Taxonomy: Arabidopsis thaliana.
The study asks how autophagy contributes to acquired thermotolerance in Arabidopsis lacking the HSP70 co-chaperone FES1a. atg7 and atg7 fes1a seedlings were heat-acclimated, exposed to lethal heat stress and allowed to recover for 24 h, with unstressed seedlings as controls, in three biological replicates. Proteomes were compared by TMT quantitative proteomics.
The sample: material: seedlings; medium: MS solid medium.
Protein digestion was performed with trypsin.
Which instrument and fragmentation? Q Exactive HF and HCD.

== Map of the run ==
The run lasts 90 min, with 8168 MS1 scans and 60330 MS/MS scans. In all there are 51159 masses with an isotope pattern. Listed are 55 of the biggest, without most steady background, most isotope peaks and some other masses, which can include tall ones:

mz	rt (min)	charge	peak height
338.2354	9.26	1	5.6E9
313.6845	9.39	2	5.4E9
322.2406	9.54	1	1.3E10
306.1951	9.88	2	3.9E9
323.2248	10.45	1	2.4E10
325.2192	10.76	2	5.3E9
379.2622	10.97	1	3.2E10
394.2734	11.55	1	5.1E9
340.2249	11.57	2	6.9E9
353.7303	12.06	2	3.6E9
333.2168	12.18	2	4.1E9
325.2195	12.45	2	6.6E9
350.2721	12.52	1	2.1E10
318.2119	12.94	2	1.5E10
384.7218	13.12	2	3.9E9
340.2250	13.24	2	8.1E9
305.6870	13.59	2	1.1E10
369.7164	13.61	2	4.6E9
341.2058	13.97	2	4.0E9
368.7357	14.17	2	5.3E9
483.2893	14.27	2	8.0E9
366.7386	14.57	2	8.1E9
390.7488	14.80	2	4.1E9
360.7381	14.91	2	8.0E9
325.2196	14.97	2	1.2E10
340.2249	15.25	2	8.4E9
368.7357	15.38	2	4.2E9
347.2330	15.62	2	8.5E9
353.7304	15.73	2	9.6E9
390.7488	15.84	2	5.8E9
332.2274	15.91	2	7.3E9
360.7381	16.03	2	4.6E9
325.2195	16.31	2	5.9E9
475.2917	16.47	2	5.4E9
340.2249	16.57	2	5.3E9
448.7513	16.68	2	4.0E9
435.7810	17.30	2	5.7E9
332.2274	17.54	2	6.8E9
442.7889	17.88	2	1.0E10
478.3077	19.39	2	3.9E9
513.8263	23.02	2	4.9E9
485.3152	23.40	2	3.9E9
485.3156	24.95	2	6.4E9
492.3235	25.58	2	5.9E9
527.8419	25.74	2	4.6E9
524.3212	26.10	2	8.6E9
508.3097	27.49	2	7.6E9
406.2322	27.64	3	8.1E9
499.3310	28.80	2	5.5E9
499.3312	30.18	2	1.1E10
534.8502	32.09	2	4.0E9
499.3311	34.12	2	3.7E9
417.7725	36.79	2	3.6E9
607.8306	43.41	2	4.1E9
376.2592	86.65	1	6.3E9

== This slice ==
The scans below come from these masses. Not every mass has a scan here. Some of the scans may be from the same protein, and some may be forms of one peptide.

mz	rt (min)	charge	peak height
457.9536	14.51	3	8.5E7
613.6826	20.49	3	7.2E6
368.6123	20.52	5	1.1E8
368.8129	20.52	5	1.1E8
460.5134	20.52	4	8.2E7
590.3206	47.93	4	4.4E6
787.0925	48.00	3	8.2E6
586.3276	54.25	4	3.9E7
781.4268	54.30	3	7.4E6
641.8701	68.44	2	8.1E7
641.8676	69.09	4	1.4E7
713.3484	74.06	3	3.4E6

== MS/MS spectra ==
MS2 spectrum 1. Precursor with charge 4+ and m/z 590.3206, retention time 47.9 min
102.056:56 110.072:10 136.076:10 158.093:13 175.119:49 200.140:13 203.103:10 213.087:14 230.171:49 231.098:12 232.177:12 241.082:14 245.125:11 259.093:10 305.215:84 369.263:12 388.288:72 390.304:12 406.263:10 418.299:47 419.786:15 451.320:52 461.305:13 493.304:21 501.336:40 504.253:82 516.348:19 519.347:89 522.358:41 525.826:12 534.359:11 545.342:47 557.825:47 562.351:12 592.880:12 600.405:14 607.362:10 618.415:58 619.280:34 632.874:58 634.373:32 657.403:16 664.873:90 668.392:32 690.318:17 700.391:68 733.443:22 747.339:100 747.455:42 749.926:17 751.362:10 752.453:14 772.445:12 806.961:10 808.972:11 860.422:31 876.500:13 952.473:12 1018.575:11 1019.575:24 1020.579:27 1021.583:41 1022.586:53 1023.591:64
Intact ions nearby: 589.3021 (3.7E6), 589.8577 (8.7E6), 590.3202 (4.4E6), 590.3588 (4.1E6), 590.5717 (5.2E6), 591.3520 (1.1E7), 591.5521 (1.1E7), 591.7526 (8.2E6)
Peak assignments: 102.056 E immonium, 158.093 y_1-NH3, 175.119 y_1, 245.125 y_2-NH3, 305.215 cleaved tag, 369.263 b_1^2, 419.786 b_2^2, 493.304 b_3^2, 504.253 y_5, 557.825 b_4^2, 607.362 b_5^2, 619.280 y_6, 664.873 b_6^2, 690.318 y_7, 700.391 b_7^2, 747.339 y_8, 749.926 b_8^2, 860.422 y_9
Sequences that fit: {"(tmtpro)-K(tmtpro)TM(ox)EVDAVIGADGANSR": "99%"}
From: Geranylgeranyl diphosphate reductase, chloroplastic (CHLP, Q9CA67)

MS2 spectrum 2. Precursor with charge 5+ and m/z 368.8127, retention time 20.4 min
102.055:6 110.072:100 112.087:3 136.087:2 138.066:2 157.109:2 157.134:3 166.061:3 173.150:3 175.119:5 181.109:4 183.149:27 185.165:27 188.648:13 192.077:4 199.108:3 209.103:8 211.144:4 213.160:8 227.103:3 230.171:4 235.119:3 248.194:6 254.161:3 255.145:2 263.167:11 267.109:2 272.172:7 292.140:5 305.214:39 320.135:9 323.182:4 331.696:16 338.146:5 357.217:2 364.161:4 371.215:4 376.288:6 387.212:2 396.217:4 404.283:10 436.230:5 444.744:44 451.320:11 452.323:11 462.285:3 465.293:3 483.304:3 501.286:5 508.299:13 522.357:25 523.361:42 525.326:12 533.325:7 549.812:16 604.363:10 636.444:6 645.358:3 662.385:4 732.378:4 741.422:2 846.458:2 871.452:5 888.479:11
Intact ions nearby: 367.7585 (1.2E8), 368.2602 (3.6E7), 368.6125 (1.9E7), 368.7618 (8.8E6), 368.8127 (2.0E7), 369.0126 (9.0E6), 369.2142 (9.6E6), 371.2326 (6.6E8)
Peak assignments: 102.055 E immonium, 110.072 H immonium, 112.087 R-NH3 immonium, 157.109 y_1-H2O, 175.119 y_1, 181.109 int. AH-CO, 183.149 int. PI-CO, 199.108 int. PE-CO, 209.103 int. AH, 211.144 int. PI, 227.103 int. PE, 235.119 int. HP, 254.161 y_2-H2O, 255.145 y_2-NH3, 263.167 y_4^2, 267.109 int. EH, 272.172 y_2, 305.214 cleaved tag, 320.135 int. EAH-H2O, 323.182 y_5-NH3^2, 331.696 y_5^2, 338.146 int. EAH, 364.161 int. PEH, 371.215 b_4^2, 376.288 a_1, 387.212 y_6-H2O^2, 396.217 y_6^2, 404.283 b_1, 436.230 y_7-NH3^2, 444.744 y_7^2, 501.286 y_8^2, 508.299 y_4-NH3, 525.326 y_4, 533.325 b_2, 549.812 y_9^2, 604.363 b_3, 645.358 y_5-NH3, 662.385 y_5, 741.422 b_4, 871.452 y_7-NH3, 888.479 y_7
Sequences that fit: {"(tmtpro)-VEAHPIPEHPRPR isolated at M+1": "99%"}
From: Geranylgeranyl diphosphate reductase, chloroplastic (CHLP, Q9CA67)

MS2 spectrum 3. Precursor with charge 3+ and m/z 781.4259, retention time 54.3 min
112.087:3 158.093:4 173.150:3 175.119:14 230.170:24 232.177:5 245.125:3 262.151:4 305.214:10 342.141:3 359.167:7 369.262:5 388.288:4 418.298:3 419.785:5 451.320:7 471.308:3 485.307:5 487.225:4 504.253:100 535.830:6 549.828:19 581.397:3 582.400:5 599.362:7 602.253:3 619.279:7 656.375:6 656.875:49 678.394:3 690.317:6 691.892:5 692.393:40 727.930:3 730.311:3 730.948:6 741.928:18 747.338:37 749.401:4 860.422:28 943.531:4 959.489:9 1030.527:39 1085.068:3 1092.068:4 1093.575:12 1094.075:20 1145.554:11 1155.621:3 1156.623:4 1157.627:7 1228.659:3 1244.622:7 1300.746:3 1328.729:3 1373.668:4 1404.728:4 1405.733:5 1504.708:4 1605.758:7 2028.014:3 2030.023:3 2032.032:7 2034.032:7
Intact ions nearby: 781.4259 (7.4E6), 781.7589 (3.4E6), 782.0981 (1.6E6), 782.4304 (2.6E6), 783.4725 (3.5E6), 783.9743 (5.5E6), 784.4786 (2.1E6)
Against scan 1, this peptide measures about 16.00 Da lighter. Recurring here: scan 1's b_1^2, b_2^2, y_1, y_5, y_6, y_7, y_8 and y_9. Shifted by that mass, divided by the ion's charge: that scan's b_3^2 to 485.307, b_4^2 to 549.828, b_5^2 to 599.362, b_6^2 to 656.875, b_7^2 to 692.393.
Peak assignments: 112.087 R-NH3 immonium, 158.093 y_1-NH3, 175.119 y_1, 245.125 y_2-NH3, 262.151 y_2, 305.214 cleaved tag, 359.167 y_3-NH3, 369.262 b_1^2, 419.785 b_2^2, 485.307 b_3^2, 487.225 y_5-NH3, 504.253 y_5, 549.828 b_4^2, 599.362 b_5^2, 602.253 y_6-NH3, 619.279 y_6, 656.875 b_6^2, 690.317 y_7, 692.393 b_7^2, 730.311 y_8-NH3, 741.928 b_8^2, 747.338 y_8, 860.422 y_9, 959.489 y_10, 1030.527 y_11, 1145.554 y_12, 1244.622 y_13, 1373.668 y_14, 1504.708 y_15, 1605.758 y_16
Sequences that fit: {"(tmtpro)-K(tmtpro)TMEVDAVIGADGANSR": "99%"}
From: Geranylgeranyl diphosphate reductase, chloroplastic (CHLP, Q9CA67)

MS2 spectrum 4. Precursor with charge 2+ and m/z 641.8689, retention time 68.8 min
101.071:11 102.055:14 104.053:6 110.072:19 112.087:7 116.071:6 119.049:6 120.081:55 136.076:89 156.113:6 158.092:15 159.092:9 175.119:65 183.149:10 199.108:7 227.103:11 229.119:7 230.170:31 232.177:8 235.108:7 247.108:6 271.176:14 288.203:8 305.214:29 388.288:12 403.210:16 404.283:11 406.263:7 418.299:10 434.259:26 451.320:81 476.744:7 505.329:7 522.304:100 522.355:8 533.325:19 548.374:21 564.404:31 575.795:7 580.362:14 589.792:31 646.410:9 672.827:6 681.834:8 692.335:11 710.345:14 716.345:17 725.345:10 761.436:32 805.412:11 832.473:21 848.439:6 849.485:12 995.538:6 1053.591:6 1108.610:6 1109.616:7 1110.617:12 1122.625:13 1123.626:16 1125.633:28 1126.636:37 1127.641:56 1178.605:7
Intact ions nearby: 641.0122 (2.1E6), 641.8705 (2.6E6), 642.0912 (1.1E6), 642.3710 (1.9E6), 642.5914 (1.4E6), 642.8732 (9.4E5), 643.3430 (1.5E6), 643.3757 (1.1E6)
Peak assignments: 102.055 E immonium, 112.087 R-NH3 immonium, 136.076 Y immonium, 158.092 y_1-NH3, 175.119 y_1, 271.176 y_2-NH3, 288.203 y_2, 305.214 cleaved tag, 406.263 a_1, 434.259 b_1, 505.329 a_2, 522.304 y_4, 533.325 b_2, 646.410 b_3, 761.436 b_4, 832.473 b_5, 849.485 y_7, 995.538 b_6, 1108.610 b_7, 1109.616 b_7 13C
Sequences that fit: {"(tmtpro)-EVLDAYLR": "99%"}
From: Geranylgeranyl diphosphate reductase, chloroplastic (CHLP, Q9CA67)

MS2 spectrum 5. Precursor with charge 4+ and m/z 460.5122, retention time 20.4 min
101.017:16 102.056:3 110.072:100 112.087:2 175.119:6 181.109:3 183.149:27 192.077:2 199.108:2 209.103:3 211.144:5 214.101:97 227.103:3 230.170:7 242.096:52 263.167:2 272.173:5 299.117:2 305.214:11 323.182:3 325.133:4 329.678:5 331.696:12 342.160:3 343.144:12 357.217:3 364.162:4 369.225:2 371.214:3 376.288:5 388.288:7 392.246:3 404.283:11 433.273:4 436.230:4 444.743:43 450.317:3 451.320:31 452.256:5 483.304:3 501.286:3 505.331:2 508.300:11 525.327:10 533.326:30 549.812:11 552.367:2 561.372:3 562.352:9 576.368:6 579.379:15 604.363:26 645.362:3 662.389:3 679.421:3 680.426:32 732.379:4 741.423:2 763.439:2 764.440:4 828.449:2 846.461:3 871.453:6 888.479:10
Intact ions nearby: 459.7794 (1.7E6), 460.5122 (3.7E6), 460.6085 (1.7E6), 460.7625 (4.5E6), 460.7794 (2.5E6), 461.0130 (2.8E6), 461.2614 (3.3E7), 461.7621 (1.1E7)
Peak assignments: 102.056 E immonium, 110.072 H immonium, 112.087 R-NH3 immonium, 175.119 y_1, 181.109 int. AH-CO, 183.149 int. PI-CO, 199.108 int. PE-CO, 209.103 int. AH, 211.144 int. PI, 227.103 int. PE, 263.167 y_4^2, 272.173 y_2, 305.214 cleaved tag, 323.182 y_5-NH3^2, 331.696 y_5^2, 364.162 int. PEH, 371.214 b_4^2, 376.288 a_1, 404.283 b_1, 436.230 y_7-NH3^2, 444.743 y_7^2, 501.286 y_8^2, 505.331 a_2, 508.300 y_4-NH3, 525.327 y_4, 533.326 b_2, 549.812 y_9^2, 576.368 a_3, 604.363 b_3, 645.362 y_5-NH3, 662.389 y_5, 741.423 b_4, 871.453 y_7-NH3, 888.479 y_7
Sequences that fit: {"(tmtpro)-VEAHPIPEHPRPR": "99%"}
From: Geranylgeranyl diphosphate reductase, chloroplastic (CHLP, Q9CA67)

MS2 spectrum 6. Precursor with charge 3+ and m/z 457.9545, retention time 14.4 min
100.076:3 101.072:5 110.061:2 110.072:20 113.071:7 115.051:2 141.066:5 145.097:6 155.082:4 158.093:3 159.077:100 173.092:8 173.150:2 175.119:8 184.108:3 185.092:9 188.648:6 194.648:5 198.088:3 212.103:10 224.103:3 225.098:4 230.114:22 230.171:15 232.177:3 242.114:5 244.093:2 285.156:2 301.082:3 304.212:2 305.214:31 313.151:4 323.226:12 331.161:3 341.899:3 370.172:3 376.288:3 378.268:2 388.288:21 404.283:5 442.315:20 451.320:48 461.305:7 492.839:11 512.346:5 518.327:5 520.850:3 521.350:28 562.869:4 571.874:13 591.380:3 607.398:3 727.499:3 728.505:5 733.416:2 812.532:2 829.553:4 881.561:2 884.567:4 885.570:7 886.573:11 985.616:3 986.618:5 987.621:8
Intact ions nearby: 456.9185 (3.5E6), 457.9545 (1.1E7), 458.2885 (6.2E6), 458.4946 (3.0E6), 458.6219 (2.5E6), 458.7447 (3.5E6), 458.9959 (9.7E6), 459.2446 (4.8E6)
Peak assignments: 141.066 b_2-H2O, 145.097 int. AT-CO, 155.082 int. AT-H2O, 159.077 b_2, 173.092 int. AT, 212.103 b_3-H2O, 230.114 b_3, 305.214 cleaved tag, 313.151 b_4-H2O, 331.161 b_4, 370.172 b_5-H2O, 442.315 y_2^2, 451.320 y_1, 492.839 y_3^2, 512.346 y_4-H2O^2, 521.350 y_4^2, 562.869 y_5-H2O^2, 571.874 y_5^2, 591.380 int. GTK(tmtpro), 607.398 y_6^2
Sequences that fit: {"TGATGTK(tmtpro)K(tmtpro)": "99%"}
From: Geranylgeranyl diphosphate reductase, chloroplastic (CHLP, Q9CA67)

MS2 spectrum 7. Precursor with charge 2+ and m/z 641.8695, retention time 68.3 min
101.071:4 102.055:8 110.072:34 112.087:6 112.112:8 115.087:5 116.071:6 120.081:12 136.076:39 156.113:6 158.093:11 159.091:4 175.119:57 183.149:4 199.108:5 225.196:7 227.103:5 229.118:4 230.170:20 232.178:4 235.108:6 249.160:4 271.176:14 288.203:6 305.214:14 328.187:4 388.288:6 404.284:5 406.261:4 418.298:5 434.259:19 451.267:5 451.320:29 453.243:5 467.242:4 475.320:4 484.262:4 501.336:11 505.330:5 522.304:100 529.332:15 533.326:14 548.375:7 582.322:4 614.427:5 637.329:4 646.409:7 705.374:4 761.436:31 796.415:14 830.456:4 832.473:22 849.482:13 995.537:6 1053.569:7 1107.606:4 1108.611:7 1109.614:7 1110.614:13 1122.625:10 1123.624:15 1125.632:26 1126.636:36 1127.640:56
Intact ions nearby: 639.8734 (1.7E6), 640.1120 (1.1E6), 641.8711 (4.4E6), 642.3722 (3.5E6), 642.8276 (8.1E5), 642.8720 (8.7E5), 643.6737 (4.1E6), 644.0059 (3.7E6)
Same precursor as scan 4. Shared peaks include that scan's b_4, b_5, b_6, b_7, y_1, y_2, y_4 and y_7.
Peak assignments: 102.055 E immonium, 112.087 R-NH3 immonium, 136.076 Y immonium, 158.093 y_1-NH3, 175.119 y_1, 229.118 int. LD, 235.108 int. AY, 271.176 y_2-NH3, 288.203 y_2, 305.214 cleaved tag, 328.187 int. VLD, 406.261 a_1, 434.259 b_1, 451.267 y_3, 505.330 a_2, 522.304 y_4, 533.326 b_2, 637.329 y_5, 646.409 b_3, 761.436 b_4, 832.473 b_5, 849.482 y_7, 995.537 b_6, 1108.611 b_7, 1109.614 b_7 13C
Sequences that fit: {"(tmtpro)-EVLDAYLR": "99%"}
From: Geranylgeranyl diphosphate reductase, chloroplastic (CHLP, Q9CA67)

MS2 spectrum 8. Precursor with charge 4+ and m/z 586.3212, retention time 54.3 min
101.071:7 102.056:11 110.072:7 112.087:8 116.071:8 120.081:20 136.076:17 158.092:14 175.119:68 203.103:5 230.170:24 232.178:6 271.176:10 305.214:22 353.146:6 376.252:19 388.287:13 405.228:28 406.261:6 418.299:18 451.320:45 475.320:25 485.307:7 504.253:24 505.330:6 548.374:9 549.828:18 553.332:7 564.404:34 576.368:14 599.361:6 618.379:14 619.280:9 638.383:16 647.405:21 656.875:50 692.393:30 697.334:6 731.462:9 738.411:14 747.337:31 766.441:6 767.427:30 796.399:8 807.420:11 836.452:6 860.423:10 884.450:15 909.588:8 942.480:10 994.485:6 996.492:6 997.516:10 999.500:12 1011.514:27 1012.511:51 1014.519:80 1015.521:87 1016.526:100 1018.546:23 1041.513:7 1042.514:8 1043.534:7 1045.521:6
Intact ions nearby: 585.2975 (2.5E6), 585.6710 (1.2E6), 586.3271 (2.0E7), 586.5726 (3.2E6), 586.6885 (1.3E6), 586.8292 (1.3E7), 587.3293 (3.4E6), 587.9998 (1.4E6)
The same neutral mass as scan 3, at another charge and at about the same time. Shared peaks include scan 3's b_5^2, b_6^2, b_7^2, y_1, y_5, y_6, y_8 and y_9.
Peak assignments: 102.056 E immonium, 112.087 R-NH3 immonium, 158.092 y_1-NH3, 175.119 y_1, 305.214 cleaved tag, 485.307 b_3^2, 504.253 y_5, 549.828 b_4^2, 599.361 b_5^2, 619.280 y_6, 656.875 b_6^2, 692.393 b_7^2, 747.337 y_8, 860.423 y_9, 1012.511 y_11-H2O
Sequences that fit: {"(tmtpro)-K(tmtpro)TMEVDAVIGADGANSR": "99%"}
From: Geranylgeranyl diphosphate reductase, chloroplastic (CHLP, Q9CA67)

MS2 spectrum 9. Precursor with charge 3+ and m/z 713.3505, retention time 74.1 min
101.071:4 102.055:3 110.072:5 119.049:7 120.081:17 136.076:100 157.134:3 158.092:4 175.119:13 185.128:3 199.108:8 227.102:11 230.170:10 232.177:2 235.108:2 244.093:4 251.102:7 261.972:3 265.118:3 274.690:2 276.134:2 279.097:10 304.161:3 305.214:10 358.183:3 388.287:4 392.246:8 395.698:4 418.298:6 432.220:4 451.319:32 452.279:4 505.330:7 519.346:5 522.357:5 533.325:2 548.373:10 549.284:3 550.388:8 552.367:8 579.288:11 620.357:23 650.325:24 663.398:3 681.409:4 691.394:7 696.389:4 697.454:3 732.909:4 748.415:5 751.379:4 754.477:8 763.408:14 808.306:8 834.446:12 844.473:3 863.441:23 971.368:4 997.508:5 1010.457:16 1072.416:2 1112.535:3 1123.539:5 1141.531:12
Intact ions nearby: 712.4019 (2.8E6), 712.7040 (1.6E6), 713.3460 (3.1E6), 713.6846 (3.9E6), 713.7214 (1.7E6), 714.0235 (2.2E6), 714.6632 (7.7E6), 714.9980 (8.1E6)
Peak assignments: 101.071 Q immonium, 102.055 E immonium, 120.081 F immonium, 136.076 Y immonium, 157.134 int. AI-CO, 158.092 y_1-NH3, 175.119 y_1, 185.128 int. AI, 235.108 int. YA, 244.093 int. DAG, 251.102 int. DY-CO, 276.134 int. FQ, 279.097 int. DY, 304.161 y_2, 305.214 cleaved tag, 392.246 b_1, 432.220 y_3, 505.330 b_2, 579.288 y_4, 620.357 b_3, 650.325 y_5, 663.398 a_4, 691.394 b_4, 748.415 b_5, 763.408 y_6, 834.446 y_7, 863.441 b_6, 997.508 y_8, 1112.535 y_9, 1141.531 b_8
Sequences that fit: {"(tmtpro)-SIDAGDYDYAIAFQER": "99%"}
From: Geranylgeranyl diphosphate reductase, chloroplastic (CHLP, Q9CA67)

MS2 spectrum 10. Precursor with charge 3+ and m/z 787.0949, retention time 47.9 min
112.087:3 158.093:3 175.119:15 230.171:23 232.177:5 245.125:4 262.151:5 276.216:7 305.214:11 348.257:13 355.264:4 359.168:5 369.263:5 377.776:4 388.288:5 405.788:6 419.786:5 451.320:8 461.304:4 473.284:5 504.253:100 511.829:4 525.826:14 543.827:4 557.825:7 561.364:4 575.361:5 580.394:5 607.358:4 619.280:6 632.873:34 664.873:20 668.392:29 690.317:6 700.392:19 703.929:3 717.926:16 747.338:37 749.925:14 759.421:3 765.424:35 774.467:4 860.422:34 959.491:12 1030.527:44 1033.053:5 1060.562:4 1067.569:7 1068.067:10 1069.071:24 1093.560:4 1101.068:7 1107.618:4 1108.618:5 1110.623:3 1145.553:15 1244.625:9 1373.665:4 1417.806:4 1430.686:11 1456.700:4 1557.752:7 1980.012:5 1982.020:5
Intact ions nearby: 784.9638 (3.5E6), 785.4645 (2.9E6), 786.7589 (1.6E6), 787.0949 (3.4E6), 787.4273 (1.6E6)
Peak assignments: 112.087 R-NH3 immonium, 158.093 y_1-NH3, 175.119 y_1, 245.125 y_2-NH3, 262.151 y_2, 305.214 cleaved tag, 359.168 y_3-NH3, 369.263 b_1^2, 419.786 b_2^2, 504.253 y_5, 557.825 b_4^2, 607.358 b_5^2, 619.280 y_6, 664.873 b_6^2, 690.317 y_7, 700.392 b_7^2, 747.338 y_8, 749.925 b_8^2, 765.424 precursor-CH4SO^3, 860.422 y_9, 959.491 y_10, 1030.527 y_11, 1145.553 y_12, 1244.625 y_13, 1373.665 y_14, 1456.700 y_15-CH4SO, 1557.752 y_16-CH4SO
Sequences that fit: {"(tmtpro)-K(tmtpro)TM(ox)EVDAVIGADGANSR isolated at M+1": "99%"}
From: Geranylgeranyl diphosphate reductase, chloroplastic (CHLP, Q9CA67)

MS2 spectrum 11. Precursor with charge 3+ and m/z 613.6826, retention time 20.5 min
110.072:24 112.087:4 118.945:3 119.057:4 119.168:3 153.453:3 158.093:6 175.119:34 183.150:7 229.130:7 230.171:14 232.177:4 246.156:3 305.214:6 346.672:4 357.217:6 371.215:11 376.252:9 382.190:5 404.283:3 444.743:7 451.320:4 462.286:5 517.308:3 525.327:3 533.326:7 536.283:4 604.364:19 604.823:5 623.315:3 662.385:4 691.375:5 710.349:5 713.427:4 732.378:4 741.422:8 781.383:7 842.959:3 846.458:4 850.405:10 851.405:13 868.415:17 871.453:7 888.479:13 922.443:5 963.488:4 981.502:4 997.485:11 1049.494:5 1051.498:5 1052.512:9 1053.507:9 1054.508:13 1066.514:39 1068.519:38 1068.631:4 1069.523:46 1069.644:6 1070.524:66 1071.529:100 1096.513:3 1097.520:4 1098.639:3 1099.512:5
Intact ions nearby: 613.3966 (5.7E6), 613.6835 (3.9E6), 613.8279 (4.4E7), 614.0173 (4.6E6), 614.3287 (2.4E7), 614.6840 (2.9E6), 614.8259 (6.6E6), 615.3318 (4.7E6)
The same neutral mass as scan 5, in a different charge state and at about the same time. Shared peaks include scan 5's b_3, b_4, b_4^2, y_1, y_4, y_5, y_7 and y_7^2.
Peak assignments: 110.072 H immonium, 112.087 R-NH3 immonium, 158.093 y_1-NH3, 175.119 y_1, 305.214 cleaved tag, 371.215 b_4^2, 404.283 b_1, 444.743 y_7^2, 525.327 y_4, 533.326 b_2, 604.364 b_3, 662.385 y_5, 713.427 a_4, 741.422 b_4, 871.453 y_7-NH3, 888.479 y_7
Sequences that fit: {"(tmtpro)-VEAHPIPEHPRPR": "99%"}
From: Geranylgeranyl diphosphate reductase, chloroplastic (CHLP, Q9CA67)
Apparently also in the isolation window: (tmtpro)-AC(cam)SSASIAR, 2+, precursor 613.83. Ions: 246.156 y_2, 517.308 y_5, 536.283 b_2, 623.315 b_3, 691.375 y_7, 710.349 b_4, 781.383 b_5, 851.405 y_8, 868.415 b_6, 981.502 b_7

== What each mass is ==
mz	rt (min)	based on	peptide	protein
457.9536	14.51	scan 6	TGATGTK(tmtpro)K(tmtpro)	CHLP
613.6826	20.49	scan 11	(tmtpro)-VEAHPIPEHPRPR	CHLP
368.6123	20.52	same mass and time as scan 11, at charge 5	(tmtpro)-VEAHPIPEHPRPR	CHLP
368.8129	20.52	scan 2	(tmtpro)-VEAHPIPEHPRPR isolated at M+1	CHLP
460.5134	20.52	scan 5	(tmtpro)-VEAHPIPEHPRPR	CHLP
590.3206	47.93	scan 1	(tmtpro)-K(tmtpro)TM(ox)EVDAVIGADGANSR	CHLP
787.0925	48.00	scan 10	(tmtpro)-K(tmtpro)TM(ox)EVDAVIGADGANSR isolated at M+1	CHLP
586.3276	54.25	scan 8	(tmtpro)-K(tmtpro)TMEVDAVIGADGANSR	CHLP
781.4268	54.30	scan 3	(tmtpro)-K(tmtpro)TMEVDAVIGADGANSR	CHLP
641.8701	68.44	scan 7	(tmtpro)-EVLDAYLR	CHLP
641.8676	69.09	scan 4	(tmtpro)-EVLDAYLR	CHLP
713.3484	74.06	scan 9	(tmtpro)-SIDAGDYDYAIAFQER	CHLP

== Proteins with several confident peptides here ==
- Scans 1, 2, 3, 4, 5, 6, 7, 8, 9, 10 and 11: 5 peptides of Geranylgeranyl diphosphate reductase, chloroplastic (CHLP, Q9CA67). These scans cover residues 148-155, 194-217, 221-236 and 310-322 of its 467 residues.